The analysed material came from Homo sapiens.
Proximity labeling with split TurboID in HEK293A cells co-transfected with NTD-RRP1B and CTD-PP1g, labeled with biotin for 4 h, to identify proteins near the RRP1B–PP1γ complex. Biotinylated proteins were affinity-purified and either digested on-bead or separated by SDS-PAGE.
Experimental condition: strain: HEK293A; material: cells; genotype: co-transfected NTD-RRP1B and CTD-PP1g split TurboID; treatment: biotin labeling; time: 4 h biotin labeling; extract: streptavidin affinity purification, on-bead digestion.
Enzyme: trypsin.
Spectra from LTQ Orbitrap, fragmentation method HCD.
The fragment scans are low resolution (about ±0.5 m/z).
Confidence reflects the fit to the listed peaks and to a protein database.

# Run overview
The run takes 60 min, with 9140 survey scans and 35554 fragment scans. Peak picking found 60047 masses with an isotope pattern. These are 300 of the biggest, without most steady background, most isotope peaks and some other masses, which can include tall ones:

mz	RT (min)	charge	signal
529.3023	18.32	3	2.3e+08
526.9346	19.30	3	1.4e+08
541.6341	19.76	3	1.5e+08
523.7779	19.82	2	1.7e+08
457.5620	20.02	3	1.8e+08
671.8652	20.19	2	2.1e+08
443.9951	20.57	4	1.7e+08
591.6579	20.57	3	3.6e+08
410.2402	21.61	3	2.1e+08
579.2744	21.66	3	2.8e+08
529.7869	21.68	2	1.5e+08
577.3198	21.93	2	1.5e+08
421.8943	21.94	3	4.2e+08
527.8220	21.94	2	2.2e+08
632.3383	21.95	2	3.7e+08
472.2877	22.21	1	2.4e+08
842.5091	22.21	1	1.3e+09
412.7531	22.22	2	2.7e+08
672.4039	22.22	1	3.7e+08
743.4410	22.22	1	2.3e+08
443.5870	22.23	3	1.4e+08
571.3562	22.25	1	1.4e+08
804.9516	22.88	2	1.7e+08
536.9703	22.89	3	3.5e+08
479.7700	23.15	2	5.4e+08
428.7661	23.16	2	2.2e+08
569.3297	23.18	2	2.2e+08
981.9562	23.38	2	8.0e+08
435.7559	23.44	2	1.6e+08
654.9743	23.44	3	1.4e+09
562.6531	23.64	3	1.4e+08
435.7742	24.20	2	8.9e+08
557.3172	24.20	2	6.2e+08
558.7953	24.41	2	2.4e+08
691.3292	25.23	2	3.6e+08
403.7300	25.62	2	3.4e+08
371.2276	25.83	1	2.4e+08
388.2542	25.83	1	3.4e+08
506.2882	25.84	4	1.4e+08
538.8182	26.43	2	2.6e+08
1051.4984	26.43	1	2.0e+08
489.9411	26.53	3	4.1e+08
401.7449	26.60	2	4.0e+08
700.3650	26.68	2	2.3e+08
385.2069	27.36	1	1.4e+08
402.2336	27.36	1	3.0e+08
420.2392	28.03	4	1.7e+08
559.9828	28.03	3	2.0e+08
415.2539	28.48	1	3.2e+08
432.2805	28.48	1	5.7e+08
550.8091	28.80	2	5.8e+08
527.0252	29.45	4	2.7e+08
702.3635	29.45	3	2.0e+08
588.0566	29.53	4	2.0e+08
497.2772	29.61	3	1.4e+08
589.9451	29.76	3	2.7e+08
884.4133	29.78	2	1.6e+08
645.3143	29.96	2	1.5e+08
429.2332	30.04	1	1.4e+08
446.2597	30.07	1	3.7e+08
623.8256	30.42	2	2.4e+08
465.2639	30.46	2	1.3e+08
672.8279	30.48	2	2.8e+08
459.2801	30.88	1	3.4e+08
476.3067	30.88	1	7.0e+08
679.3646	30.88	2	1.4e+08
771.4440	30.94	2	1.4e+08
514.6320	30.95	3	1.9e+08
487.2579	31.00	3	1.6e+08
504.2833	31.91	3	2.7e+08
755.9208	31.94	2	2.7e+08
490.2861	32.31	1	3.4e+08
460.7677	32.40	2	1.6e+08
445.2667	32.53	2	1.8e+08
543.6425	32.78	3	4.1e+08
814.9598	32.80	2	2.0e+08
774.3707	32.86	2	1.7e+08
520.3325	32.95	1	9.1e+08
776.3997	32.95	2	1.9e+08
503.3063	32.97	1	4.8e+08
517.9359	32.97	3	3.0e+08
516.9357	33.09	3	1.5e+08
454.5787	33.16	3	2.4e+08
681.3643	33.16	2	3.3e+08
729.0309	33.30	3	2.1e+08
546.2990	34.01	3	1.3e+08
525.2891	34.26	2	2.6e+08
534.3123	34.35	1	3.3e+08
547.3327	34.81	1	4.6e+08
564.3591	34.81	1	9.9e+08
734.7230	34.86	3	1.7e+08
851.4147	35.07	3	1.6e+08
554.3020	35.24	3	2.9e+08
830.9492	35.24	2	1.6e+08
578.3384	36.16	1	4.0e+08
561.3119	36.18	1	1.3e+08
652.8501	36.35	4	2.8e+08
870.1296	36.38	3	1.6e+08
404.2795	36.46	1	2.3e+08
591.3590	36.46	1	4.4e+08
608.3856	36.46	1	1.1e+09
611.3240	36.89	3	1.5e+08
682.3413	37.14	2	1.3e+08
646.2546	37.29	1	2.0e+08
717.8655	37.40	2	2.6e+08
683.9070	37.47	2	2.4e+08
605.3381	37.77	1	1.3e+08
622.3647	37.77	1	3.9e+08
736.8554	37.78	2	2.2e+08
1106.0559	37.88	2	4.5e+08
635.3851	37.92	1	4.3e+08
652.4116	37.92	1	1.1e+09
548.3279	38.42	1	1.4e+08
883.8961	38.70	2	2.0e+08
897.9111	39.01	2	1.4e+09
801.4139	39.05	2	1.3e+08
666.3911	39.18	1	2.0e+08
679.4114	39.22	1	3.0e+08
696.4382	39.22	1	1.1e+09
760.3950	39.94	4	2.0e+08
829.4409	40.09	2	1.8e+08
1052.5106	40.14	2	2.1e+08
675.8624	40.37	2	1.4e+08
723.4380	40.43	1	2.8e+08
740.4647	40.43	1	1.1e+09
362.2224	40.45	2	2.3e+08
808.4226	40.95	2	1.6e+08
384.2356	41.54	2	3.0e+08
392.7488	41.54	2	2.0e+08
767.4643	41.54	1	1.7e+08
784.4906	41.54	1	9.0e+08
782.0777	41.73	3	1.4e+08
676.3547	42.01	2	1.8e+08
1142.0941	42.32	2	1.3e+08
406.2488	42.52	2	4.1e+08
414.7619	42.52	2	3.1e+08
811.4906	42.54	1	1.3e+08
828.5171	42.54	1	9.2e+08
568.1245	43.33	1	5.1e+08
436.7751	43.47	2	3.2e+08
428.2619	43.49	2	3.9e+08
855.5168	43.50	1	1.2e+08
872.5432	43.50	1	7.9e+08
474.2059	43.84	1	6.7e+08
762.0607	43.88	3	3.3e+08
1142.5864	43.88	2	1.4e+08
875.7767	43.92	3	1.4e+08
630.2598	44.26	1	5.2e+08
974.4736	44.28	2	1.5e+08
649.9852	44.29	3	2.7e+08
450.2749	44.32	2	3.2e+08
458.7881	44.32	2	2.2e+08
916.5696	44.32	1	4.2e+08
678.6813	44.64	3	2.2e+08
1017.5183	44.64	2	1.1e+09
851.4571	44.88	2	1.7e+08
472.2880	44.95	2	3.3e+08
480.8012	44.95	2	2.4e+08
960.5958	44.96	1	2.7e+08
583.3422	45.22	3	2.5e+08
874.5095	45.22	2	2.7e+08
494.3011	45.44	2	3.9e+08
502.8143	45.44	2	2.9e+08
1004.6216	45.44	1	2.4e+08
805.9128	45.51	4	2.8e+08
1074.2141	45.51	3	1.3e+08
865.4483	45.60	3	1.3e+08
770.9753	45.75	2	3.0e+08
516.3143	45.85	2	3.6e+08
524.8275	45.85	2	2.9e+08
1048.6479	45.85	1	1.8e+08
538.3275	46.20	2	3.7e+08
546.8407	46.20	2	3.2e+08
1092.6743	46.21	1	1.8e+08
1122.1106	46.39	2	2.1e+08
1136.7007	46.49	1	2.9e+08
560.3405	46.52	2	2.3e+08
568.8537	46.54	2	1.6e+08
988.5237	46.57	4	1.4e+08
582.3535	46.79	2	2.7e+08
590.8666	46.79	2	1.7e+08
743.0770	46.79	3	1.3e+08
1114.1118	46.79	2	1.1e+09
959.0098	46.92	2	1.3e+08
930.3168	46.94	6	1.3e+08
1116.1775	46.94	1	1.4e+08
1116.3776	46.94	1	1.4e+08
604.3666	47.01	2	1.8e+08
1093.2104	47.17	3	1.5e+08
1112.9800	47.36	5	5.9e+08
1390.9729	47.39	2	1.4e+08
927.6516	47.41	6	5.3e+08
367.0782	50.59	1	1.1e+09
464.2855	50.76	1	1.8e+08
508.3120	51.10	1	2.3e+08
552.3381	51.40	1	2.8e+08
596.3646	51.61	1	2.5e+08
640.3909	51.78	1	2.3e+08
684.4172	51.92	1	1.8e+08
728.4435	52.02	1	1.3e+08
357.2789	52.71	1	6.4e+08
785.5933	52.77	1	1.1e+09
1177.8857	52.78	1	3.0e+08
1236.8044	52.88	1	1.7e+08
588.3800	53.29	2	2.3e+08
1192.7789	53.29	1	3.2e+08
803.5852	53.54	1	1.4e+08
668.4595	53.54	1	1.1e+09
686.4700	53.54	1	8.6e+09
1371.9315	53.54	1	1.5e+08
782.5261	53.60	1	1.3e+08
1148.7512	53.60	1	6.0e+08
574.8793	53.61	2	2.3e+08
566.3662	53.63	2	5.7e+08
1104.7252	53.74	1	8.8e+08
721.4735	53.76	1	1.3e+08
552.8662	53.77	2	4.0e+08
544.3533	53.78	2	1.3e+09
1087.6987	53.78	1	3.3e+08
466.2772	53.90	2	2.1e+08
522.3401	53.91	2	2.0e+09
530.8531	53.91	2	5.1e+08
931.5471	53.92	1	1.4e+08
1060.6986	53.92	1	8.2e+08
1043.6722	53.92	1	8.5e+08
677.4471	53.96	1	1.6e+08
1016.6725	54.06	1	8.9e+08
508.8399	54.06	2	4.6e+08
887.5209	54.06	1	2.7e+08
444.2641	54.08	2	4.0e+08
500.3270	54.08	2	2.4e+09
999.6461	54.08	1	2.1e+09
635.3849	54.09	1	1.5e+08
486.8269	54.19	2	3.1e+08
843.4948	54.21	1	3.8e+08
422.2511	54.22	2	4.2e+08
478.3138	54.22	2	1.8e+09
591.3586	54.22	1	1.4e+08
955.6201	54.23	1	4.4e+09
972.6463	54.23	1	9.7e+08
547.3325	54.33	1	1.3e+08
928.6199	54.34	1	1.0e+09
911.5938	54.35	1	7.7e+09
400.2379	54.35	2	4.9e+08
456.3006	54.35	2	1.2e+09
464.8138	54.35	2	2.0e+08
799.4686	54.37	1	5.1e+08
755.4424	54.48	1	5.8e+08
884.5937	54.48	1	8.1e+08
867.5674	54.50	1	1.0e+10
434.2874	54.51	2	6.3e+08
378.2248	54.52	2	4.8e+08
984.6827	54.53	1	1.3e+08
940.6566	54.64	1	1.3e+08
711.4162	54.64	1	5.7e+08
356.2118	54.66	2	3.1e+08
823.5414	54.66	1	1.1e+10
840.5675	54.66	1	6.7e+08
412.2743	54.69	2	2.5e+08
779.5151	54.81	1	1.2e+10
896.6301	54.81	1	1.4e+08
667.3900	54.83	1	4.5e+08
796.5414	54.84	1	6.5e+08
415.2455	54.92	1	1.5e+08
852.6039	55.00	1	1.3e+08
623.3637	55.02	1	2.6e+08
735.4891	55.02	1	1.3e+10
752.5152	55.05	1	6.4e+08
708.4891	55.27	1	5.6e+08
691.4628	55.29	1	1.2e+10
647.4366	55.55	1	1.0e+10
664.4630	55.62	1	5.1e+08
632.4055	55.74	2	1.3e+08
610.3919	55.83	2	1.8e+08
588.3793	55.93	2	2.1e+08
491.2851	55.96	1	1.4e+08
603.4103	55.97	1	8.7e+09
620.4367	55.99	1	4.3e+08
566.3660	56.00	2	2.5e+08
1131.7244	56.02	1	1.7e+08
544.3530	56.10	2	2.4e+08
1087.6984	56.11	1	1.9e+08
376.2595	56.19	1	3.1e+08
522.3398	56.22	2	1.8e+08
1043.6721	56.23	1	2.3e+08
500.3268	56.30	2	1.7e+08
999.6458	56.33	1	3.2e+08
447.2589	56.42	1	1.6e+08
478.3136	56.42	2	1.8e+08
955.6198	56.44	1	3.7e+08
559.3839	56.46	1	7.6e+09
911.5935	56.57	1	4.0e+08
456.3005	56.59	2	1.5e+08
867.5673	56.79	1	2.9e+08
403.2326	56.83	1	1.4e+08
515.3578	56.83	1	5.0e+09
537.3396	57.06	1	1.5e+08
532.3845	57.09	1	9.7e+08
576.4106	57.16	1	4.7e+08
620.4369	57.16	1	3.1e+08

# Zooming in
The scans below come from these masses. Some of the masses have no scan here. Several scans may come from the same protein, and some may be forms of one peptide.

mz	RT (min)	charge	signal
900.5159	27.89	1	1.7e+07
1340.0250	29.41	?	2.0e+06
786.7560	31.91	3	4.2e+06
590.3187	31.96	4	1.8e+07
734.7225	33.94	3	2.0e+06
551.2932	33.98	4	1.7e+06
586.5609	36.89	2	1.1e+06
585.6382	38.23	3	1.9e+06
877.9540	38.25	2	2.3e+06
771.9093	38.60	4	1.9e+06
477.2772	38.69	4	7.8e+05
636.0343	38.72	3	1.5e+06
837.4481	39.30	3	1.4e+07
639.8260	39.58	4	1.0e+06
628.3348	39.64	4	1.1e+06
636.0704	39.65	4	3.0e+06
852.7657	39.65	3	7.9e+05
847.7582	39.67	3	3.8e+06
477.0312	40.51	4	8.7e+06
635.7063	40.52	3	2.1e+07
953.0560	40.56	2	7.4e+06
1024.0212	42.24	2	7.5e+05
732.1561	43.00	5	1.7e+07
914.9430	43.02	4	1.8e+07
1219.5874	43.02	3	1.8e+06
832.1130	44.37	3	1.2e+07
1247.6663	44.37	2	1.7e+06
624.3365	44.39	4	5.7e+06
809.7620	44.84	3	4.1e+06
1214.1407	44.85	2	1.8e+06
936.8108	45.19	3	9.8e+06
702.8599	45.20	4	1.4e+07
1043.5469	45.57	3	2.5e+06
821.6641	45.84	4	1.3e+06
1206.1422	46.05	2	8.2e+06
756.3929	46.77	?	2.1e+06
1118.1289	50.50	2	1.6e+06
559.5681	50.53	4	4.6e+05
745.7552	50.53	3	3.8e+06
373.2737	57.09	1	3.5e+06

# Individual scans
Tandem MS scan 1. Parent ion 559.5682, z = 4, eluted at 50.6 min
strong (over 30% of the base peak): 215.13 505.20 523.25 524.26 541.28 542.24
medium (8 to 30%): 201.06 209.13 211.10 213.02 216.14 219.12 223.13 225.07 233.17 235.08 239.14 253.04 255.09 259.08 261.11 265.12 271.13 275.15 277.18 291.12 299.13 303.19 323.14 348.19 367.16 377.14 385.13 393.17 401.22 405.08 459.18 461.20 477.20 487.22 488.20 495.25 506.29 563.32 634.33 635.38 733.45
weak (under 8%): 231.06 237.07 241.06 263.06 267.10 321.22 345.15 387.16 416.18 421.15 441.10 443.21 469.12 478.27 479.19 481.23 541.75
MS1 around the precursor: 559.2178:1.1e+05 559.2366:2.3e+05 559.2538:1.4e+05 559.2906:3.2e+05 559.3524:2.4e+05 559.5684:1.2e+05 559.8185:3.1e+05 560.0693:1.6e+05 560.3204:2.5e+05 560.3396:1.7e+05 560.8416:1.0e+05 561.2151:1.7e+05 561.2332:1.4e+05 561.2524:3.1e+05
Match: SEKNQLLAIASSLFVAFQLR
Confidence: 0.90
Source protein: Propionyl-CoA carboxylase alpha chain, mitochondrial (PCCA, P05165)
Marked peaks: 345.15 (b3); 416.18 (y3); 459.18 (b4); 541.28 (y9++); 563.32 (y4); 634.33 (y5); 635.38 (y5 M+1); 733.45 (y6)

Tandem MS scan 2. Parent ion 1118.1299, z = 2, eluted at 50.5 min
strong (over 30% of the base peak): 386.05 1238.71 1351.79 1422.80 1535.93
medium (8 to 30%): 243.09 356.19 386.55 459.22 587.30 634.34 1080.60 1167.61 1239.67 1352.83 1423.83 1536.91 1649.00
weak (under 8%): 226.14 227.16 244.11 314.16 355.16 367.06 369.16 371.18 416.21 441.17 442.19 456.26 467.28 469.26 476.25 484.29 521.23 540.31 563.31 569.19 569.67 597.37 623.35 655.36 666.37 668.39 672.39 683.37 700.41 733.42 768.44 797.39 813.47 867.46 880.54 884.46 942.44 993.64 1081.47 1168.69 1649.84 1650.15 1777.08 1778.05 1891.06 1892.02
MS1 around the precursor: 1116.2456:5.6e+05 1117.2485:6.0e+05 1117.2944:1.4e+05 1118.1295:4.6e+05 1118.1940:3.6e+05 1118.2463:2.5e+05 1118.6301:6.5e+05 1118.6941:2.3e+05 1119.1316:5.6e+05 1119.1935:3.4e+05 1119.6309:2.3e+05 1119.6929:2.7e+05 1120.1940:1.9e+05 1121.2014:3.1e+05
The same neutral mass as scan 1, at another charge and at about the same time. Shared peaks include scan 1's b4, y3, y4, y5 and y6.
Match: SEKNQLLAIASSLFVAFQLR
Confidence: 0.99
Source protein: Propionyl-CoA carboxylase alpha chain, mitochondrial (PCCA, P05165)
Marked peaks: 416.21 (y3); 441.17 (b4-H2O); 442.19 (b4-NH3); 459.22 (b4); 563.31 (y4); 569.19 (b5-H2O); 587.30 (b5); 634.34 (y5); 672.39 (a6); 683.37 (b6-NH3); 700.41 (b6); 733.42 (y6); 768.44 (y14++); 813.47 (b7); 867.46 (b8-NH3); 880.54 (y7); 884.46 (b8); 993.64 (y8); 1080.60 (y9); 1081.47 (y9 M+1); 1167.61 (y10); 1168.69 (y10 M+1); 1238.71 (y11); 1239.67 (y11 M+1); 1351.79 (y12); 1352.83 (y12 M+1); 1422.80 (y13); 1423.83 (y13 M+1); 1535.93 (y14); 1536.91 (y14 M+1); 1649.00 (y15); 1649.84 (y15 M+1); 1777.08 (y16); 1778.05 (y16 M+1); 1891.06 (y17); 1892.02 (y17 M+1)

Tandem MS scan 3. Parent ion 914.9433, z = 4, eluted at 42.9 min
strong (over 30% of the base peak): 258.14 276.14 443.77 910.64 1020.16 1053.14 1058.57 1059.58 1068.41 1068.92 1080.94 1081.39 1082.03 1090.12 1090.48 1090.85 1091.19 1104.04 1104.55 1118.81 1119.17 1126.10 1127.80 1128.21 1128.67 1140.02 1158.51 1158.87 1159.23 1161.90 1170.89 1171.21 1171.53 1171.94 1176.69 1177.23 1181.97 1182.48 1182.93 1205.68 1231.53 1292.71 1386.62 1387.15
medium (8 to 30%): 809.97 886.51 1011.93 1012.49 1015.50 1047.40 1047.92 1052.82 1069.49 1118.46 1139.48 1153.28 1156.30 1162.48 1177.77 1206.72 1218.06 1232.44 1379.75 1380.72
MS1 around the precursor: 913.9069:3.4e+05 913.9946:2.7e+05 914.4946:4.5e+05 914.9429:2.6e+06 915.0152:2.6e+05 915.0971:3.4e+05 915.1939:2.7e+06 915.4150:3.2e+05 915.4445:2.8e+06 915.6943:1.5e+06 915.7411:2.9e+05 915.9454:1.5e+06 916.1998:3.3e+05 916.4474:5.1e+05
Match: IAWDDEETRDGFRLSSQEAASSFGDDRLLIEK
Confidence: 0.90
Source protein: Propionyl-CoA carboxylase alpha chain, mitochondrial (PCCA, P05165)
Marked peaks: 276.14 (y2); 886.51 (y7); 910.64 (precursor-H2O++++); 1052.82 (b28+++); 1058.57 (y9); 1059.58 (y9 M+1); 1068.41 (b18++); 1104.04 (b19++); 1140.02 (b20++); 1158.51 (y30+++); 1171.21 (b31+++); 1181.97 (y31+++); 1205.68 (y10); 1206.72 (y10 M+1); 1231.53 (b10); 1232.44 (b10 M+1); 1292.71 (y11); 1379.75 (y12); 1380.72 (y12 M+1)

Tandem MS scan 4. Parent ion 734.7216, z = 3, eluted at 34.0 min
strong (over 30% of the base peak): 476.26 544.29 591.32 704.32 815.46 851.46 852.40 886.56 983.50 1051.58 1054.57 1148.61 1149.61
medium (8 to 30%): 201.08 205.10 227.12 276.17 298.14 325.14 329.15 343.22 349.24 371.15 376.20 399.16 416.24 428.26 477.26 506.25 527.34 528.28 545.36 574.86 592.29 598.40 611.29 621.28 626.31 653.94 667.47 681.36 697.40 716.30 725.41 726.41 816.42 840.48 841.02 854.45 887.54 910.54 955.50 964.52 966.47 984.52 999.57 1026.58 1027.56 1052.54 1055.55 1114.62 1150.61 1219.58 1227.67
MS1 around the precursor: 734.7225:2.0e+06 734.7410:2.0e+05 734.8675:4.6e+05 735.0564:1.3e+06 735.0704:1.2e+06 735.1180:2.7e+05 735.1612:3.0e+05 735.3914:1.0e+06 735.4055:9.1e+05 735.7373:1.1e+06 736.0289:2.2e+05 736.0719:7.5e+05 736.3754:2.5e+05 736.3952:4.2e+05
Match: RNQKVVEEAPSIFLDAETR
Confidence: 0.99
Source protein: Propionyl-CoA carboxylase alpha chain, mitochondrial (PCCA, P05165)
Marked peaks: 276.17 (y2); 371.15 (a3); 399.16 (b3); 476.26 (y4); 477.26 (y4 M+1); 527.34 (b4); 574.86 (y10++); 591.32 (y5); 592.29 (y5 M+1); 598.40 (a5); 626.31 (b5); 667.47 (b12-H2O++); 704.32 (y6); 725.41 (b6); 851.46 (y7); 852.40 (y7 M+1); 854.45 (b7); 964.52 (y8); 966.47 (y17++ or b8-NH3); 983.50 (b8); 984.52 (b8 M+1); 1051.58 (y9); 1052.54 (y9 M+1); 1054.57 (b9); 1055.55 (b9 M+1); 1148.61 (y10); 1149.61 (y10 M+1); 1219.58 (y11)

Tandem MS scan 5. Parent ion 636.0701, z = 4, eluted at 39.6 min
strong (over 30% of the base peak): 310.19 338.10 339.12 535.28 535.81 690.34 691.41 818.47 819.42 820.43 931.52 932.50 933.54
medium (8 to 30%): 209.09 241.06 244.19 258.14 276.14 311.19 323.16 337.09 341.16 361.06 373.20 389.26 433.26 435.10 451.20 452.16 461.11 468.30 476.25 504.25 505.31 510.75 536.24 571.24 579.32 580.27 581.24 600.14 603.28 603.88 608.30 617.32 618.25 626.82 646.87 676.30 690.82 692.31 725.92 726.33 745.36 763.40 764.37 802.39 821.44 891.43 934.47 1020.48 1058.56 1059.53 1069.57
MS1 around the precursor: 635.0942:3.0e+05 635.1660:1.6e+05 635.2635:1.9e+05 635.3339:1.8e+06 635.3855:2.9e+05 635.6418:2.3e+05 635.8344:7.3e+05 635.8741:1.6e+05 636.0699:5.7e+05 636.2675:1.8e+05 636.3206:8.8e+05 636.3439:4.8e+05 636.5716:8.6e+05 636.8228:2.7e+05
Compared with scan 3, the neutral mass is about 1115.49 Da lighter. Recurring here: that scan's y2 and y9. Moved by the same mass, divided by the ion's charge: that scan's b18++ to 510.75 (b9++ here).
Match: DGFRLSSQEAASSFGDDRLLIEK
Confidence: 0.99
Source protein: Propionyl-CoA carboxylase alpha chain, mitochondrial (PCCA, P05165)
Marked peaks: 258.14 (y2-H2O); 276.14 (y2); 389.26 (y3); 476.25 (b4); 510.75 (b9++); 571.24 (b5-H2O); 646.87 (y11++); 676.30 (b6); 690.34 (y12++); 726.33 (y13++); 745.36 (b7-H2O); 763.40 (b7); 764.37 (b7 M+1); 819.42 (b16-H2O++); 891.43 (b8); 1020.48 (b9 or b19++); 1058.56 (y9)

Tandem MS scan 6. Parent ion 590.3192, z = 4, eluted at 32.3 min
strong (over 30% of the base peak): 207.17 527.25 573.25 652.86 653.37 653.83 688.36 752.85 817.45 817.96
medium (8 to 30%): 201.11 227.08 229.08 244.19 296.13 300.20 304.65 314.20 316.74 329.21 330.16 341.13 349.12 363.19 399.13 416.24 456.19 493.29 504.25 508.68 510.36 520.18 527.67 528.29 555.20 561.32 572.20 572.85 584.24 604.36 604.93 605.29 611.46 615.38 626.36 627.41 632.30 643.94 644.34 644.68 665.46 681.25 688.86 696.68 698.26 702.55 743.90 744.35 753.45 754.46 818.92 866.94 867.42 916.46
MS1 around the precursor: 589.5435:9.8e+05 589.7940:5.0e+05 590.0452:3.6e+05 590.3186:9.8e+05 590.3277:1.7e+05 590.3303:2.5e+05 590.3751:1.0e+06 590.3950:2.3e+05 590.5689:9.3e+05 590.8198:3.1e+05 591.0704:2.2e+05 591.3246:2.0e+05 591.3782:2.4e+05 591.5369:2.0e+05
Against scan 4, the neutral mass is about 156.10 Da heavier. The peaks in common include scan 4's b3, b4 and b5. Shifted by that mass, divided by the ion's charge: that scan's y4 to 632.30 (y5 here), y10++ to 652.86 (y11++ here).
Match: RNQKVVEEAPSIFLDAETRR
Confidence: 0.99
Source protein: Propionyl-CoA carboxylase alpha chain, mitochondrial (PCCA, P05165)
Marked peaks: 363.19 (b6++); 399.13 (b3); 527.25 (b4); 561.32 (y4); 604.36 (y10++); 626.36 (b5); 632.30 (y5); 652.86 (y11++); 688.36 (y12++); 752.85 (y13++); 817.45 (y14++); 866.94 (y15++); 916.46 (y16++)

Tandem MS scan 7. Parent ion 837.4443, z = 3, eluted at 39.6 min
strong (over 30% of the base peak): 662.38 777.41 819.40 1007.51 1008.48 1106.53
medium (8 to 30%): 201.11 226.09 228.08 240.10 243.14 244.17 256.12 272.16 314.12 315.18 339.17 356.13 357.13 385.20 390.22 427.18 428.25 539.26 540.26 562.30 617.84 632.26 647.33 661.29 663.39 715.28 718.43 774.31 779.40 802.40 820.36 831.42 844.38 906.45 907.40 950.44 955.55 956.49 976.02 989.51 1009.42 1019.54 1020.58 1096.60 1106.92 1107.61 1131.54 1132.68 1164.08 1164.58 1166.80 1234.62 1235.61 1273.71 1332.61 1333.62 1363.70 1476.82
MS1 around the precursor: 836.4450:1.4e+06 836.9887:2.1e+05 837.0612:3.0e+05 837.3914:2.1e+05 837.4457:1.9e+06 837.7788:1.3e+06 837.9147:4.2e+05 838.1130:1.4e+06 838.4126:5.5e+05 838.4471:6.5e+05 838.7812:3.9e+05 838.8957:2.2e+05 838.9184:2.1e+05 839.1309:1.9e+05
Match: LAAELNKFM[Oxidation]LEKVTEDTSSVLR
Confidence: 0.99
Source protein: Propionyl-CoA carboxylase alpha chain, mitochondrial (PCCA, P05165)
Marked peaks: 228.08 (a3); 256.12 (b3); 385.20 (b4); 617.84 (y11++); 662.38 (y6); 663.39 (y6 M+1); 777.41 (y7); 831.42 (precursor-H2O+++); 906.45 (y8); 907.40 (y8 M+1); 950.44 (y16++); 989.51 (y9-H2O); 1007.51 (y9); 1008.48 (y9 M+1); 1106.53 (y10); 1164.08 (y20++); 1234.62 (y11); 1235.61 (y11 M+1); 1363.70 (y12); 1476.82 (y13)

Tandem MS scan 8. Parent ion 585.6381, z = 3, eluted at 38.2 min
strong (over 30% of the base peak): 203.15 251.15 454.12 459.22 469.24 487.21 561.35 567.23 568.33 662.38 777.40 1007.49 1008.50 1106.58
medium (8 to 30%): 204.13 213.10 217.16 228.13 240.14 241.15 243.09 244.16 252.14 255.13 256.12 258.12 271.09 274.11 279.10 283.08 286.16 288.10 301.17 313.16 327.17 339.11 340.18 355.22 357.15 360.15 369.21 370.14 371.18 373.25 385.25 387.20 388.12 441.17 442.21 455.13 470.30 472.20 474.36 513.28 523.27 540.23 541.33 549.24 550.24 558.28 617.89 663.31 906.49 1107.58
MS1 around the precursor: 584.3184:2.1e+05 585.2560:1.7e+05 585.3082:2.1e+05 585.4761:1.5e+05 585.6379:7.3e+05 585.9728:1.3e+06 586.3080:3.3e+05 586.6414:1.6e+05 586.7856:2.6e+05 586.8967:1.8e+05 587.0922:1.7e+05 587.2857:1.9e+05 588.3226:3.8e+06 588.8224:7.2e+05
Against scan 7, the neutral mass is about 755.42 Da lighter. Shared peaks include scan 7's y6, y7, y8, y9, y10 and y11++.
Match: FMLEKVTEDTSSVLR
Confidence: 0.99
Source protein: Propionyl-CoA carboxylase alpha chain, mitochondrial (PCCA, P05165)
Marked peaks: 251.15 (a2); 279.10 (b2); 288.10 (y2); 387.20 (y3); 454.12 (y8++); 474.36 (y4); 561.35 (y5); 617.89 (y11++); 662.38 (y6); 663.31 (y6 M+1); 777.40 (y7); 906.49 (y8); 1007.49 (y9); 1008.50 (y9 M+1); 1106.58 (y10); 1107.58 (y10 M+1)

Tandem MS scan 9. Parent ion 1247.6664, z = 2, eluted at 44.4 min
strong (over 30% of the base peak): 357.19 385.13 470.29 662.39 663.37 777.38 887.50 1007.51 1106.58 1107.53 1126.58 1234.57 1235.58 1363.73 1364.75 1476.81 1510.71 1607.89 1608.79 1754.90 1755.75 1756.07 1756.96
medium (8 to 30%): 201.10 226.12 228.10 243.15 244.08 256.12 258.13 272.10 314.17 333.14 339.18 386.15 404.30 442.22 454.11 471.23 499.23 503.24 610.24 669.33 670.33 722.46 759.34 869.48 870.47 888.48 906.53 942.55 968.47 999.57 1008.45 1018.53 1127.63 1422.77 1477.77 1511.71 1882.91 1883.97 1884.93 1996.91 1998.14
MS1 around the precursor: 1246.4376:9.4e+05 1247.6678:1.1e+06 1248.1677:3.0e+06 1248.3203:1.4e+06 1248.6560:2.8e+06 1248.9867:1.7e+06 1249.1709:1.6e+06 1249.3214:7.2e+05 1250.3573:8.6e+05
Relative to scan 7, this peptide measures about 15.99 Da lighter. Shared peaks include scan 7's y6, y7, y8, y9, y10, y11, y12 and y13.
Match: LAAELNKFMLEKVTEDTSSVLR
Confidence: 0.99
Source protein: Propionyl-CoA carboxylase alpha chain, mitochondrial (PCCA, P05165)
Marked peaks: 228.10 (a3); 256.12 (b3); 357.19 (a4); 385.13 (b4); 386.15 (b4 M+1); 470.29 (a5); 662.39 (y6); 663.37 (y6 M+1); 722.46 (b7-H2O); 759.34 (y7-H2O); 777.38 (y7); 869.48 (b8-H2O); 887.50 (b8); 906.53 (y8); 1007.51 (y9); 1008.45 (y9 M+1); 1018.53 (b9); 1106.58 (y10); 1107.53 (y10 M+1); 1234.57 (y11); 1235.58 (y11 M+1); 1363.73 (y12); 1364.75 (y12 M+1); 1476.81 (y13); 1477.77 (y13 M+1); 1607.89 (y14); 1608.79 (y14 M+1); 1754.90 (y15); 1755.75 (y15 M+1); 1882.91 (y16); 1883.97 (y16 M+1); 1996.91 (y17)

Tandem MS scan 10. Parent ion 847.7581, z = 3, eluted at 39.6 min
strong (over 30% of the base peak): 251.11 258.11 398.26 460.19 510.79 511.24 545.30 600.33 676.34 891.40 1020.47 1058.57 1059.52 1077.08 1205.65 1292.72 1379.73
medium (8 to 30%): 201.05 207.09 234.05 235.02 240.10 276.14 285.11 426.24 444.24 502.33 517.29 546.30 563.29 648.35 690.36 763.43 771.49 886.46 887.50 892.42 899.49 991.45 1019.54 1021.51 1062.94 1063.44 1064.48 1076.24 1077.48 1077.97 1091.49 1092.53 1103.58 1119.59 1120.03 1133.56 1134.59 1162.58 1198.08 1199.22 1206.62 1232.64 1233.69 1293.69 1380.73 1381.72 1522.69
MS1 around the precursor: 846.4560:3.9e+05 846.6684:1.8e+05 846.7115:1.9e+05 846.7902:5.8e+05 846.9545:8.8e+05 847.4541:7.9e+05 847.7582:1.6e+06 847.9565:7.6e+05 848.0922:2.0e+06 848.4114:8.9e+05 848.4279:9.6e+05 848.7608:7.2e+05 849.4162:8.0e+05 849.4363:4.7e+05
The same neutral mass as scan 5, at another charge and at about the same time. Shared peaks include that scan's b6, b7, b8, b9++, y2, y9 and y12++.
Match: DGFRLSSQEAASSFGDDRLLIEK
Confidence: 0.98
Source protein: Propionyl-CoA carboxylase alpha chain, mitochondrial (PCCA, P05165)
Marked peaks: 258.11 (y2-H2O); 276.14 (y2); 502.33 (y4); 510.79 (b9++); 648.35 (a6); 676.34 (b6); 690.36 (y12++); 763.43 (b7); 771.49 (y6); 886.46 (y7); 891.40 (b8); 892.42 (b8 M+1); 1020.47 (b9 or b19++); 1058.57 (y9); 1077.08 (b20++); 1091.49 (b10); 1133.56 (b21++); 1162.58 (b11); 1198.08 (b22++); 1205.65 (y10); 1206.62 (y10 M+1); 1292.72 (y11); 1293.69 (y11 M+1); 1379.73 (y12); 1380.73 (y12 M+1); 1522.69 (b15-H2O)

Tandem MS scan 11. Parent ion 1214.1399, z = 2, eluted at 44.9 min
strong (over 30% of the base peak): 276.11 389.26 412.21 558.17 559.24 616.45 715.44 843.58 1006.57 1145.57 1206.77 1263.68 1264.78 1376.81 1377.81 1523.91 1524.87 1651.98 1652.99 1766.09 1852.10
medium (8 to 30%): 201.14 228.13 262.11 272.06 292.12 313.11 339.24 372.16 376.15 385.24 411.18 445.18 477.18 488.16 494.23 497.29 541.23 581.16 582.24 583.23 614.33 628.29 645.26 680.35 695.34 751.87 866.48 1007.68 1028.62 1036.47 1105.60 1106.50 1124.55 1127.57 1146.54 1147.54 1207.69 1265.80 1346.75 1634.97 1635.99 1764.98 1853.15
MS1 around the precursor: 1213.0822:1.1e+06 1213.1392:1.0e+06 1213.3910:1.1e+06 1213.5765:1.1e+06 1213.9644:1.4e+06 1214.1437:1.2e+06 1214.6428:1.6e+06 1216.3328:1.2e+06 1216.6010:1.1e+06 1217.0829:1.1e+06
Match: EAGGNM[Oxidation]SIQFLGTVYKVNILTR
Confidence: 0.99
Source protein: Propionyl-CoA carboxylase alpha chain, mitochondrial (PCCA, P05165)
Marked peaks: 201.14 (b2); 276.11 (y2); 372.16 (y3-NH3); 389.26 (y3); 411.18 (b5-H2O); 412.21 (b5-NH3); 558.17 (b6-H2O); 616.45 (y5); 645.26 (b7-H2O); 715.44 (y6); 843.58 (y7); 1006.57 (y8); 1007.68 (y8 M+1); 1105.60 (y9); 1206.77 (y10); 1207.69 (y10 M+1); 1263.68 (y11); 1264.78 (y11 M+1); 1376.81 (y12); 1377.81 (y12 M+1); 1523.91 (y13); 1524.87 (y13 M+1); 1634.97 (y14-NH3); 1635.99 (y14-NH3 M+1); 1651.98 (y14); 1652.99 (y14 M+1); 1764.98 (y15); 1766.09 (y15 M+1); 1852.10 (y16); 1853.15 (y16 M+1)

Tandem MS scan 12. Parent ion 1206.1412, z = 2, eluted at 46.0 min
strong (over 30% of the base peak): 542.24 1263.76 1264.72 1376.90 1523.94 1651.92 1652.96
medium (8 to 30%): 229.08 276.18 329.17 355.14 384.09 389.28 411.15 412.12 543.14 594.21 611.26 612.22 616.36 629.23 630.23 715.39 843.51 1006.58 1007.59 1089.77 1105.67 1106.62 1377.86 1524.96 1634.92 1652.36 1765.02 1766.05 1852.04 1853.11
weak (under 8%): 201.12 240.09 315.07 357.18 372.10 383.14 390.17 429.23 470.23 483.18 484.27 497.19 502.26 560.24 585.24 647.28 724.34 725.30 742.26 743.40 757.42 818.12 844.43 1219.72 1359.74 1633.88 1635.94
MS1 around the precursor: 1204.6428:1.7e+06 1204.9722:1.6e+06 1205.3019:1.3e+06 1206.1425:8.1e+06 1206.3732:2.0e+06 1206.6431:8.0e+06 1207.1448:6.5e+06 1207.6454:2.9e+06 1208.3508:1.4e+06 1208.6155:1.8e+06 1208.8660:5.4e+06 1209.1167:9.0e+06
Compared with scan 11, this peptide measures about 16.00 Da lighter. Shared peaks include scan 11's y8, y9, y11, y12, y13, y14, y15 and y16.
Match: EAGGNMSIQFLGTVYKVNILTR
Confidence: 0.99
Source protein: Propionyl-CoA carboxylase alpha chain, mitochondrial (PCCA, P05165)
Marked peaks: 201.12 (b2); 240.09 (b3-H2O); 276.18 (y2); 315.07 (b4); 389.28 (y3); 390.17 (y3 M+1); 411.15 (b5-H2O); 429.23 (b5); 484.27 (y4-H2O); 502.26 (y4); 542.24 (b6-H2O); 560.24 (b6); 616.36 (y5); 629.23 (b7-H2O); 647.28 (b7); 715.39 (y6); 742.26 (b8-H2O); 843.51 (y7); 844.43 (y7 M+1); 1006.58 (y8); 1007.59 (y8 M+1); 1105.67 (y9); 1106.62 (y9 M+1); 1263.76 (y11); 1264.72 (y11 M+1); 1359.74 (y12-NH3); 1376.90 (y12); 1377.86 (y12 M+1); 1523.94 (y13); 1524.96 (y13 M+1); 1633.88 (y14-H2O); 1634.92 (y14-NH3); 1635.94 (y14-NH3 M+1); 1651.92 (y14); 1765.02 (y15); 1766.05 (y15 M+1); 1852.04 (y16); 1853.11 (y16 M+1)

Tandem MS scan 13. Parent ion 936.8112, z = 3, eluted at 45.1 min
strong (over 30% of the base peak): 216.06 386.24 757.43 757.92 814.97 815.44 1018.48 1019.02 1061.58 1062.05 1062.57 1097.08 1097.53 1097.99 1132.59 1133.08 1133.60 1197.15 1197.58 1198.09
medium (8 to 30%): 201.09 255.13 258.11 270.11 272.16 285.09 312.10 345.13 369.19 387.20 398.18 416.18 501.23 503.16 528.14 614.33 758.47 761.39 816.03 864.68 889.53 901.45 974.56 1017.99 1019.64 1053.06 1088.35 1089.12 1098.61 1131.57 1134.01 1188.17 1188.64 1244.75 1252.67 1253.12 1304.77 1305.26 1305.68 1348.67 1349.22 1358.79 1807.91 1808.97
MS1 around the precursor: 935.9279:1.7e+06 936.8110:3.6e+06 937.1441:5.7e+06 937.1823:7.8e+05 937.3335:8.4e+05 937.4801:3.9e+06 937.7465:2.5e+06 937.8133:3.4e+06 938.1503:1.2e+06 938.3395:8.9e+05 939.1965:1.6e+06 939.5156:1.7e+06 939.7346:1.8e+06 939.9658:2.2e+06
Match: LSSQEAASSFGDDRLLIEKFIDNPR
Confidence: 0.99
Source protein: Propionyl-CoA carboxylase alpha chain, mitochondrial (PCCA, P05165)
Marked peaks: 201.09 (b2); 255.13 (y2-NH3); 270.11 (b3-H2O); 272.16 (y2); 369.19 (y3-NH3); 386.24 (y3); 387.20 (y3 M+1); 398.18 (b4-H2O); 416.18 (b4); 501.23 (y4); 528.14 (b5-NH3); 614.33 (y5); 757.43 (y12++); 761.39 (y6); 814.97 (y13++); 889.53 (y7); 901.45 (y15++); 974.56 (y16++); 1017.99 (y17++); 1018.48 (y8); 1061.58 (y18++); 1089.12 (b20-H2O++); 1097.53 (y19++); 1097.99 (b20++); 1131.57 (y9); 1132.59 (y20++); 1188.17 (y21-H2O++); 1197.15 (y21++); 1244.75 (y10); 1304.77 (y23++)

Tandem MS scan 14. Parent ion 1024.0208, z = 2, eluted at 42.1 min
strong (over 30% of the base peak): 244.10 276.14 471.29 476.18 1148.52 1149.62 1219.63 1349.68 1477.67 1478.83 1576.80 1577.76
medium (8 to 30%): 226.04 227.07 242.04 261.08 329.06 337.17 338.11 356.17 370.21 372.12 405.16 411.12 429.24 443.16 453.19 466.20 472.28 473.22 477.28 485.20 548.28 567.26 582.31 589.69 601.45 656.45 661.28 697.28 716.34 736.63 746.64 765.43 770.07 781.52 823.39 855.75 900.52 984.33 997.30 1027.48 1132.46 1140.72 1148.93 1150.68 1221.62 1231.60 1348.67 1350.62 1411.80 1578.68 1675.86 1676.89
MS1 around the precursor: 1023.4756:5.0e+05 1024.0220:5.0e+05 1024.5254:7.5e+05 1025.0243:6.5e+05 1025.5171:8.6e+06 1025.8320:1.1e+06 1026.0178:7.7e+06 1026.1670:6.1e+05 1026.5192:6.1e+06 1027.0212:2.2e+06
Relative to scan 4, the neutral mass is about 155.12 Da lighter. Shared peaks include that scan's y2, y4, y10 and y11. Shifted by that mass: that scan's b3 to 244.10 (b2 here), b4 to 372.12 (b3 here), b5 to 471.29 (b4 here).
Match: N[Deamidated]QKVVEEAPSIFLDAETR
Confidence: 0.65
Close rivals: NQ[Deamidated]KVVEEAPSIFLDAETR [0.30]
Source protein: Propionyl-CoA carboxylase alpha chain, mitochondrial (PCCA, P05165)
Marked peaks under the best match: 226.04 (b2-H2O); 227.07 (b2-NH3); 244.10 (b2); 276.14 (y2); 372.12 (b3); 405.16 (y3); 443.16 (a4); 453.19 (b4-H2O); 471.29 (b4); 472.28 (b4 M+1); 476.18 (y4); 477.28 (y4 M+1); 601.45 (y11-H2O++); 1148.52 (y10); 1219.63 (y11); 1348.67 (y12); 1477.67 (y13); 1478.83 (y13 M+1); 1576.80 (y14); 1577.76 (y14 M+1); 1675.86 (y15); 1676.89 (y15 M+1)

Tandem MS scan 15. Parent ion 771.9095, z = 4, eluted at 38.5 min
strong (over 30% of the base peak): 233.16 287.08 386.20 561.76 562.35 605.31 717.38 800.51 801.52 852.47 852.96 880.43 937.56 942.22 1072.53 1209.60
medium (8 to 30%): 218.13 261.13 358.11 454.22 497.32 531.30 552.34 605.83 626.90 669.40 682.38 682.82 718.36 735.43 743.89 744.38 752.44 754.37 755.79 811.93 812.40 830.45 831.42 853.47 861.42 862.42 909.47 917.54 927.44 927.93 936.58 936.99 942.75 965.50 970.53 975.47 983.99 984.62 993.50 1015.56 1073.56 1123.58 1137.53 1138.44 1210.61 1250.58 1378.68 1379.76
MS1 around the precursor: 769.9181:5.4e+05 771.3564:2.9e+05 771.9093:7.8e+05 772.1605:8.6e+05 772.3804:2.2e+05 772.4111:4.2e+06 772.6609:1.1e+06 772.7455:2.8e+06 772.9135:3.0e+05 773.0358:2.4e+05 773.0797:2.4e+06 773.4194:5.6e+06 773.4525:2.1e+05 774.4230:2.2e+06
Match: FIDNPRHIEIQVLGDKHGNALWLNER
Confidence: 0.99
Source protein: Propionyl-CoA carboxylase alpha chain, mitochondrial (PCCA, P05165)
Marked peaks: 233.16 (a2); 261.13 (b2); 287.08 (y2-NH3); 358.11 (b3-H2O); 497.32 (b8++); 531.30 (y4); 561.76 (b9++); 605.31 (y10++); 669.40 (y11++); 682.38 (b11++); 717.38 (y5); 755.79 (y13++); 811.93 (y14++); 830.45 (y6); 861.42 (y15++); 862.42 (b7-H2O); 880.43 (b7); 942.22 (y24+++); 975.47 (b8-H2O); 993.50 (b8); 1015.56 (y8); 1072.53 (y9); 1073.56 (y9 M+1); 1209.60 (y10); 1210.61 (y10 M+1)

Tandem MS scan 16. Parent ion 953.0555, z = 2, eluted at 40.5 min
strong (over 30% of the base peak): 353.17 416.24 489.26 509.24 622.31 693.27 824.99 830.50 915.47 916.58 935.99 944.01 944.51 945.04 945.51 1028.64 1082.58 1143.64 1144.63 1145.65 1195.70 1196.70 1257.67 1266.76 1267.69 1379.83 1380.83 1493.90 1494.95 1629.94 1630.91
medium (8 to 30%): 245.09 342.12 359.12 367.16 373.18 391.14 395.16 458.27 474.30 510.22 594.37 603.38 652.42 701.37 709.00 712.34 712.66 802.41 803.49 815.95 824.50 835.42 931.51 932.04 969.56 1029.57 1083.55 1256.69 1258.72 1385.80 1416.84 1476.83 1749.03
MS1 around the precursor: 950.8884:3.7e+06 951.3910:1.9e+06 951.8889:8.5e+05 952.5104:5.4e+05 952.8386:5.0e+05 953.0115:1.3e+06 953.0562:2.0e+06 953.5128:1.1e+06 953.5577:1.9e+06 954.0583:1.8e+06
Match: GVTHNIALLREVIINSR
Confidence: 0.99
Source protein: Propionyl-CoA carboxylase alpha chain, mitochondrial (PCCA, P05165)
Marked peaks: 245.09 (y2-NH3); 359.12 (y3-NH3); 367.16 (a4); 395.16 (b4); 489.26 (y4); 509.24 (b5); 510.22 (b5 M+1); 594.37 (a6); 622.31 (b6); 652.42 (b12++); 693.27 (b7); 701.37 (y6); 709.00 (b13++); 824.50 (y14++); 830.50 (y7); 944.01 (precursor-H2O++); 969.56 (y8-NH3); 1416.84 (b13); 1749.03 (y15)

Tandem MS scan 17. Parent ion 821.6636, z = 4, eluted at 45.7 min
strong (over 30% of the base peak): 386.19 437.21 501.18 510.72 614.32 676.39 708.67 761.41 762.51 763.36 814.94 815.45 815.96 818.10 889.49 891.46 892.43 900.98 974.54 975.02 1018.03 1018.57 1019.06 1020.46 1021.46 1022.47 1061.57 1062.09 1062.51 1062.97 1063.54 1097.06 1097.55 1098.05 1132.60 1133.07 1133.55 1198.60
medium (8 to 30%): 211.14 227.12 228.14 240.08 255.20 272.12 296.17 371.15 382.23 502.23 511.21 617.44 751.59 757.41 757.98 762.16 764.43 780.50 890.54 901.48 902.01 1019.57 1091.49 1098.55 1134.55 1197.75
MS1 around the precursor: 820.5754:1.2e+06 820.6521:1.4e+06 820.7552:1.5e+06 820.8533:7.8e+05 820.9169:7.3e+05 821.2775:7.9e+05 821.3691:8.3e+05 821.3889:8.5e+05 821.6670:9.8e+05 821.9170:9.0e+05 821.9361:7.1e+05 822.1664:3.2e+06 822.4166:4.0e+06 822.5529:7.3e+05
Relative to scan 13, the neutral mass is about 475.21 Da heavier. Shared peaks include that scan's y12++, y13++, y15++, y16++, y17++, y18++, y19++ and y20++. Shifted by that mass: scan 13's b2 to 676.39 (b6 here), b4 to 891.46 (b8 here).
Match: DGFRLSSQEAASSFGDDRLLIEKFIDNPR
Confidence: 0.99
Source protein: Propionyl-CoA carboxylase alpha chain, mitochondrial (PCCA, P05165)
Marked peaks: 255.20 (y2-NH3); 272.12 (y2); 382.23 (b7++); 386.19 (y3); 501.18 (y4); 510.72 (b9++); 614.32 (y5); 676.39 (b6); 757.41 (y12++); 761.41 (y6); 763.36 (b7); 764.43 (b7 M+1); 814.94 (y13++); 889.49 (y7); 890.54 (y7 M+1); 891.46 (b8); 892.43 (b8 M+1); 900.98 (y15++); 974.54 (y16++); 1018.03 (y17++); 1018.57 (y8); 1020.46 (b9 or b19++); 1061.57 (y18++); 1091.49 (b10); 1097.55 (y19++); 1133.07 (y20++); 1133.55 (b21++)

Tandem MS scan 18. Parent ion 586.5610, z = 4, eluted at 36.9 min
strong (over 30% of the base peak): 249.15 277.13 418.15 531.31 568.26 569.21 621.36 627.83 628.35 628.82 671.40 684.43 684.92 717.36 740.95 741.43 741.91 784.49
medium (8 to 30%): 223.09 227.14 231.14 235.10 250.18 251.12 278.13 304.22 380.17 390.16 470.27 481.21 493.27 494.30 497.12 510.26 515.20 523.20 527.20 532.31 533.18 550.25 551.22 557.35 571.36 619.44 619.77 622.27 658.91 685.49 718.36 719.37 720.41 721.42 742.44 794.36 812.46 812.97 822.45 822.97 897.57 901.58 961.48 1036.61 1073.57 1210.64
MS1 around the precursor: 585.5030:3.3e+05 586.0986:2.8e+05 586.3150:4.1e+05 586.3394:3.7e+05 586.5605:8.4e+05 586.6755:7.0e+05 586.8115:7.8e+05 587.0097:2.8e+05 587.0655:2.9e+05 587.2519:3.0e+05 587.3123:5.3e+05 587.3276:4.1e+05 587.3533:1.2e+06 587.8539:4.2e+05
Match: HIEIQVLGDKHGN[Deamidated]ALWLNER
Confidence: 0.80
Close rivals: HIEIQVLGDKHGNALWLN[Deamidated]ER [0.10]
Source protein: Propionyl-CoA carboxylase alpha chain, mitochondrial (PCCA, P05165)
Marked peaks under the best match: 223.09 (a2); 251.12 (b2); 304.22 (y2); 380.17 (b3); 418.15 (y3); 493.27 (b4); 531.31 (y4); 532.31 (y4 M+1); 621.36 (b5); 622.27 (b5 M+1); 717.36 (y5); 720.41 (b6); 812.46 (y14++ or y6-H2O); 901.58 (y7); 1073.57 (y9); 1210.64 (y10)

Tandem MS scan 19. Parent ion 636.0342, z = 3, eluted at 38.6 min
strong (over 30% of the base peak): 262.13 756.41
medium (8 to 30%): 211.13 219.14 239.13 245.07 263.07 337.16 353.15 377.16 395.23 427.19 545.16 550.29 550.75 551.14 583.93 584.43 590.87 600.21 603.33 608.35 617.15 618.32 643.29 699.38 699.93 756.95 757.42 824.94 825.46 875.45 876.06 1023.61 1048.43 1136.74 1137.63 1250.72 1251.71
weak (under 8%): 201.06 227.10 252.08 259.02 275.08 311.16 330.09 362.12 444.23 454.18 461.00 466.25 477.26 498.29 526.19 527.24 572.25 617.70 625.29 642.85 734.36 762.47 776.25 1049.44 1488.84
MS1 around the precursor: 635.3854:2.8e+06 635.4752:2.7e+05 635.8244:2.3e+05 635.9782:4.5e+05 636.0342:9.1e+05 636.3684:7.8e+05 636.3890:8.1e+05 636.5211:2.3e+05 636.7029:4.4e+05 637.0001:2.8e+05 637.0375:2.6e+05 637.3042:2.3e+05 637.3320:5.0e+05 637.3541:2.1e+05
Match: GVTHNIALLREVIIN[Deamidated]SR
Confidence: 0.98
Source protein: Propionyl-CoA carboxylase alpha chain, mitochondrial (PCCA, P05165)
Marked peaks: 245.07 (y2-NH3); 262.13 (y2); 330.09 (y8+++); 377.16 (y3); 395.23 (b4); 550.75 (y9++ or y14+++); 603.33 (y5); 617.15 (y16+++); 642.85 (y11++); 699.38 (y12++); 756.41 (y13++); 825.46 (y14++); 875.45 (y15++)

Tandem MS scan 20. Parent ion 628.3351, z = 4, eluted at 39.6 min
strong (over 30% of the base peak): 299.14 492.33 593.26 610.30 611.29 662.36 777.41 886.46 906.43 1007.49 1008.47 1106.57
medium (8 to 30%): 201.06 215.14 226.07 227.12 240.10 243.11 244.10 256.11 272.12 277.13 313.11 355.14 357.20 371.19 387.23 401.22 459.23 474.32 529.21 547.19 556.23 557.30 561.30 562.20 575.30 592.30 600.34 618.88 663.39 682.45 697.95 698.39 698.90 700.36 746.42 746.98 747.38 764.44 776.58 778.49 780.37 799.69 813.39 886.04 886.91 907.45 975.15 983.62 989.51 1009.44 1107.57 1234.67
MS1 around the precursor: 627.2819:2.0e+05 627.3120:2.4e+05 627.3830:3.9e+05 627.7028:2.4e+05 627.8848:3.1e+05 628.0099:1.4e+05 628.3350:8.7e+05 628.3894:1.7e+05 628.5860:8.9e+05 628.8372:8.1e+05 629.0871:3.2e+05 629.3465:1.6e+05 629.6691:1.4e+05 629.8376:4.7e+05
Same neutral mass as scan 7, in a different charge state and at about the same time. Shared peaks include that scan's b3, y6, y7, y8, y9, y10 and y11.
Match: LAAELNKFM[Oxidation]LEKVTEDTSSVLR
Confidence: 0.99
Source protein: Propionyl-CoA carboxylase alpha chain, mitochondrial (PCCA, P05165)
Marked peaks: 256.11 (b3); 357.20 (a4); 387.23 (y3); 474.32 (y4); 561.30 (y5); 662.36 (y6); 663.39 (y6 M+1); 682.45 (y12++); 777.41 (y7); 886.04 (y15++); 906.43 (y8); 907.45 (y8 M+1); 989.51 (y9-H2O); 1007.49 (y9); 1008.47 (y9 M+1); 1106.57 (y10); 1107.57 (y10 M+1); 1234.67 (y11)

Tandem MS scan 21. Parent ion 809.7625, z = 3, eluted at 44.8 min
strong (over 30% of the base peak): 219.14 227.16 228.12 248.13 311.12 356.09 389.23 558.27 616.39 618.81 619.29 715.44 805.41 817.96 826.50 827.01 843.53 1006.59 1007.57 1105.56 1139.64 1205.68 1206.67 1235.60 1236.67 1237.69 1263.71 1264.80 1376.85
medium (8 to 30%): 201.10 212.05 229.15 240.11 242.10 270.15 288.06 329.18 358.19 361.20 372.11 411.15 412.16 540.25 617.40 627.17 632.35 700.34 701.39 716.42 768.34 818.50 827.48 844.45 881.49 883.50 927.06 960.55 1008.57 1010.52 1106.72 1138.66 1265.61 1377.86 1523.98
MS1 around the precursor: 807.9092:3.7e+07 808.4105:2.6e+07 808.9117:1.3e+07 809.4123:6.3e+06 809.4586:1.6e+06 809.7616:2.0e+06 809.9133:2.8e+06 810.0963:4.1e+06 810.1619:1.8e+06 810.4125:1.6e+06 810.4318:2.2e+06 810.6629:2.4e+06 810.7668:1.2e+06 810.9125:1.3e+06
Same neutral mass as scan 11, at another charge and at about the same time. The peaks in common include that scan's y6, y7, y8, y9, y10, y11, y12 and y13.
Match: EAGGNM[Oxidation]SIQFLGTVYKVNILTR
Confidence: 0.99
Source protein: Propionyl-CoA carboxylase alpha chain, mitochondrial (PCCA, P05165)
Marked peaks: 201.10 (b2); 240.11 (b3-H2O); 358.19 (y6++); 372.11 (y3-NH3); 389.23 (y3); 411.15 (b5-H2O); 412.16 (b5-NH3); 616.39 (y5); 617.40 (y5 M+1); 632.35 (y11++); 715.44 (y6); 716.42 (y6 M+1); 826.50 (y14++); 843.53 (y7); 844.45 (y7 M+1); 883.50 (y15++); 1006.59 (y8); 1007.57 (y8 M+1); 1105.56 (y9); 1106.72 (y9 M+1); 1206.67 (y10); 1263.71 (y11); 1264.80 (y11 M+1); 1376.85 (y12); 1377.86 (y12 M+1); 1523.98 (y13)

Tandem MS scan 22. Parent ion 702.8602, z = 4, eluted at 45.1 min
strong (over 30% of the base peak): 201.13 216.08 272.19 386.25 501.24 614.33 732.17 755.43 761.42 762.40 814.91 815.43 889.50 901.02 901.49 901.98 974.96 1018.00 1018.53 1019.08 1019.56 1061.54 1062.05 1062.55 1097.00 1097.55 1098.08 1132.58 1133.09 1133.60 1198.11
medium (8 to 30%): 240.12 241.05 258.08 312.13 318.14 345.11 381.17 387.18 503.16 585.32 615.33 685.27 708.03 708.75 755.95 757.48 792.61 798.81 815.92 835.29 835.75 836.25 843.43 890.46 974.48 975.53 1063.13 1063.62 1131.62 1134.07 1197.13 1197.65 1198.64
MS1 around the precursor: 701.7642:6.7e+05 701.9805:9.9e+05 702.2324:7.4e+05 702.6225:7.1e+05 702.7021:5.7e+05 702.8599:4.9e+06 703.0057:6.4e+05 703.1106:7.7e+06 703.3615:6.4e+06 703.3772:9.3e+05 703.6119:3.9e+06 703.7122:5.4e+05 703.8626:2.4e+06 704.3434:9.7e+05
The same neutral mass as scan 13, in a different charge state and at about the same time. The peaks in common include that scan's y13++, y15++, y16++, y17++, y18++, y19++, y20++ and y21++.
Match: LSSQEAASSFGDDRLLIEKFIDNPR
Confidence: 0.99
Source protein: Propionyl-CoA carboxylase alpha chain, mitochondrial (PCCA, P05165)
Marked peaks: 201.13 (b2); 272.19 (y2); 381.17 (y6++); 386.25 (y3); 387.18 (y3 M+1); 501.24 (y4); 614.33 (y5); 615.33 (y5 M+1); 708.03 (y18+++); 755.43 (y20+++); 757.48 (y12++); 761.42 (y6); 762.40 (y6 M+1); 798.81 (y21+++); 815.43 (y13++); 843.43 (b9-H2O); 889.50 (y7); 890.46 (y7 M+1); 901.02 (y15++); 974.96 (y16++); 1018.00 (y17++); 1018.53 (y8); 1062.05 (y18++); 1097.55 (y19++); 1098.08 (b20++); 1131.62 (y9); 1132.58 (y20++); 1197.13 (y21++)

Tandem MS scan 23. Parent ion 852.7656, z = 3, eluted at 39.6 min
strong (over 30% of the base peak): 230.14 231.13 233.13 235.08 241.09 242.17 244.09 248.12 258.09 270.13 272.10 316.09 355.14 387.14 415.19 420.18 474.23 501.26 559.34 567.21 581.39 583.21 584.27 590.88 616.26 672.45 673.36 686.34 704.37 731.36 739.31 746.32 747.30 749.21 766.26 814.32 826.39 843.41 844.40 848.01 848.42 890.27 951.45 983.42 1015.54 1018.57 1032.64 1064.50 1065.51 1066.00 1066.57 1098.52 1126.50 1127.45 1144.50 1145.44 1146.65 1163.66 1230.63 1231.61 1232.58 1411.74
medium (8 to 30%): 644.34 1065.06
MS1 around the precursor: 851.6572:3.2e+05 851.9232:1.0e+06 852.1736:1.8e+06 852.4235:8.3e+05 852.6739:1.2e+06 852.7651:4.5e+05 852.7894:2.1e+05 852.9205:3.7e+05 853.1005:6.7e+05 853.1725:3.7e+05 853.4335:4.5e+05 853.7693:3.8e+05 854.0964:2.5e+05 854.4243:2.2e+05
Match: GDISTKFLSDVYPDGFKGHMLTK
Confidence: 0.99
Source protein: Propionyl-CoA carboxylase alpha chain, mitochondrial (PCCA, P05165)
Marked peaks: 248.12 (y2); 258.09 (a3); 474.23 (b5); 616.26 (y11++); 686.34 (y6); 749.21 (b7); 814.32 (y7); 848.01 (y15++); 1018.57 (y9); 1064.50 (b10); 1098.52 (b20++); 1163.66 (b11); 1230.63 (y11); 1231.61 (y11 M+1)

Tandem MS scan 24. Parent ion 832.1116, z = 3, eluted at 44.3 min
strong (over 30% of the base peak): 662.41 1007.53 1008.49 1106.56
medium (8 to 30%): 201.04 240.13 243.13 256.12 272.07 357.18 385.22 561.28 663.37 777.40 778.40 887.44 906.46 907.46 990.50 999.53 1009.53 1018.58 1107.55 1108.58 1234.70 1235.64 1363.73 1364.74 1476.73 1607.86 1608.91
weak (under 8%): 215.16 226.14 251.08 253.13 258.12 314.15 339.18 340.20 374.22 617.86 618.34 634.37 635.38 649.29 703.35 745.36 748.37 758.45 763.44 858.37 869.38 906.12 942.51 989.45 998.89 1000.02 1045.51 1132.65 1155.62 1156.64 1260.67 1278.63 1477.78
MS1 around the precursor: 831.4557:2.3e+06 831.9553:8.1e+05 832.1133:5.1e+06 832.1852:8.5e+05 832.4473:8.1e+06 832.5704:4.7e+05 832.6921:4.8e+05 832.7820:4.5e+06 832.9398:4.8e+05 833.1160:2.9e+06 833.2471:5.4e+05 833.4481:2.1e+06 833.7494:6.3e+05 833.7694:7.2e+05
The same neutral mass as scan 9, in a different charge state and at about the same time. The peaks in common include scan 9's y7, y8, y9, y10, y11, y12, y13 and y14.
Match: LAAELNKFMLEKVTEDTSSVLR
Confidence: 0.99
Source protein: Propionyl-CoA carboxylase alpha chain, mitochondrial (PCCA, P05165)
Marked peaks: 256.12 (b3); 357.18 (a4); 385.22 (b4); 561.28 (y5); 617.86 (y11++); 662.41 (y6); 663.37 (y6 M+1); 777.40 (y7); 778.40 (y7 M+1); 887.44 (b8); 906.46 (y8); 907.46 (y8 M+1); 989.45 (y9-H2O); 998.89 (y17++); 1007.53 (y9); 1008.49 (y9 M+1); 1018.58 (b9); 1045.51 (b19-H2O++); 1106.56 (y10); 1107.55 (y10 M+1); 1155.62 (y20++); 1234.70 (y11); 1235.64 (y11 M+1); 1260.67 (b11); 1363.73 (y12); 1364.74 (y12 M+1); 1476.73 (y13); 1477.78 (y13 M+1); 1607.86 (y14); 1608.91 (y14 M+1)

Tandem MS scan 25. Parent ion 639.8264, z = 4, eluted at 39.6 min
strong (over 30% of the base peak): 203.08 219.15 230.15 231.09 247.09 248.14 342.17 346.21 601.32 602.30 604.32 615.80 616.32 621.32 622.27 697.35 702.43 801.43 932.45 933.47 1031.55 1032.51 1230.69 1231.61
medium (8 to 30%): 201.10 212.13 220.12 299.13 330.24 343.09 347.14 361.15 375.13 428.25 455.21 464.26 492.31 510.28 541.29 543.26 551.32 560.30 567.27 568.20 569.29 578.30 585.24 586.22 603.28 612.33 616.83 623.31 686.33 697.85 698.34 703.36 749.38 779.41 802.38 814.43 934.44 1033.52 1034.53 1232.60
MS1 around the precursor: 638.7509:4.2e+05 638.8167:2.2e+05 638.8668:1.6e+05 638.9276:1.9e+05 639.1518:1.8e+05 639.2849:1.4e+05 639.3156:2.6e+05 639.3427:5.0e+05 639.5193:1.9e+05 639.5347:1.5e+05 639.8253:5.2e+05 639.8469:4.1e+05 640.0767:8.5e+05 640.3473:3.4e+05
The same neutral mass as scan 23, in a different charge state and at about the same time. Recurring here: scan 23's b7, y6, y7, y11 and y11++.
Match: GDISTKFLSDVYPDGFKGHMLTK
Confidence: 0.90
Source protein: Propionyl-CoA carboxylase alpha chain, mitochondrial (PCCA, P05165)
Marked peaks: 361.15 (y3); 375.13 (b7++); 492.31 (y4); 567.27 (y10++); 585.24 (b6-NH3); 612.33 (y5-NH3); 616.32 (y11++); 686.33 (y6); 697.35 (y12++); 749.38 (b7); 814.43 (y7); 1230.69 (y11); 1231.61 (y11 M+1)

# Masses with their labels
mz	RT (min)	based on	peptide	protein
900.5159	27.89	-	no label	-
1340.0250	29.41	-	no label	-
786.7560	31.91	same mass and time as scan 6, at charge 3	RNQKVVEEAPSIFLDAETRR	PCCA
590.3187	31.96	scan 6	RNQKVVEEAPSIFLDAETRR	PCCA
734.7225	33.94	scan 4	RNQKVVEEAPSIFLDAETR	PCCA
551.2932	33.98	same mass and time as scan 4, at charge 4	RNQKVVEEAPSIFLDAETR	PCCA
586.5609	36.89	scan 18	HIEIQVLGDKHGN[Deamidated]ALWLNER (site uncertain)	PCCA
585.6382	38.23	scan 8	FMLEKVTEDTSSVLR	PCCA
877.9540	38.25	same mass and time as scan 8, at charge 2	FMLEKVTEDTSSVLR	PCCA
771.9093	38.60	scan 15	FIDNPRHIEIQVLGDKHGNALWLNER	PCCA
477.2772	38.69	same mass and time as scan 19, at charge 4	GVTHNIALLREVIIN[Deamidated]SR	PCCA
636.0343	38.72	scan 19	GVTHNIALLREVIIN[Deamidated]SR	PCCA
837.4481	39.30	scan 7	LAAELNKFM[Oxidation]LEKVTEDTSSVLR	PCCA
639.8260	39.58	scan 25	GDISTKFLSDVYPDGFKGHMLTK	PCCA
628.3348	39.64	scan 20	LAAELNKFM[Oxidation]LEKVTEDTSSVLR	PCCA
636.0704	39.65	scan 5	DGFRLSSQEAASSFGDDRLLIEK	PCCA
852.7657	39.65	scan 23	GDISTKFLSDVYPDGFKGHMLTK	PCCA
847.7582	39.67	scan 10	DGFRLSSQEAASSFGDDRLLIEK	PCCA
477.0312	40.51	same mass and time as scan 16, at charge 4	GVTHNIALLREVIINSR	PCCA
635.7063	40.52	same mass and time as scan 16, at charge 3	GVTHNIALLREVIINSR	PCCA
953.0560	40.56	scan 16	GVTHNIALLREVIINSR	PCCA
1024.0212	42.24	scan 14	N[Deamidated]QKVVEEAPSIFLDAETR (site uncertain)	PCCA
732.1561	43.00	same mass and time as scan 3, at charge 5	IAWDDEETRDGFRLSSQEAASSFGDDRLLIEK	PCCA
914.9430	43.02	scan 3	IAWDDEETRDGFRLSSQEAASSFGDDRLLIEK	PCCA
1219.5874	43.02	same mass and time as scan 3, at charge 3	IAWDDEETRDGFRLSSQEAASSFGDDRLLIEK	PCCA
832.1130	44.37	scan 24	LAAELNKFMLEKVTEDTSSVLR	PCCA
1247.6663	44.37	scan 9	LAAELNKFMLEKVTEDTSSVLR	PCCA
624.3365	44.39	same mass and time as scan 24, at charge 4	LAAELNKFMLEKVTEDTSSVLR	PCCA
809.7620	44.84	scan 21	EAGGNM[Oxidation]SIQFLGTVYKVNILTR	PCCA
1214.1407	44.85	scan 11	EAGGNM[Oxidation]SIQFLGTVYKVNILTR	PCCA
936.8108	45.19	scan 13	LSSQEAASSFGDDRLLIEKFIDNPR	PCCA
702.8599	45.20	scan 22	LSSQEAASSFGDDRLLIEKFIDNPR	PCCA
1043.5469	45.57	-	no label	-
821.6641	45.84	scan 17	DGFRLSSQEAASSFGDDRLLIEKFIDNPR	PCCA
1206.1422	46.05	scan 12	EAGGNMSIQFLGTVYKVNILTR	PCCA
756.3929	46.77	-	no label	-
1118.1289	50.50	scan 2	SEKNQLLAIASSLFVAFQLR	PCCA
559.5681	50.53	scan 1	SEKNQLLAIASSLFVAFQLR	PCCA
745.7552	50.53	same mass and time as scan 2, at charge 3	SEKNQLLAIASSLFVAFQLR	PCCA
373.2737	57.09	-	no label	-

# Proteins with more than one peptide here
- Scans 1, 2, 3, 4, 5, 6, 7, 8, 9, 10, 11, 12, 13, 14, 15, 16, 17, 18, 19, 20, 21, 22, 23, 24 and 25: 15 peptides of Propionyl-CoA carboxylase alpha chain, mitochondrial (PCCA, P05165). These scans cover residues 231-288, 295-314, 477-493, 497-539 and 620-663 of its 728 residues.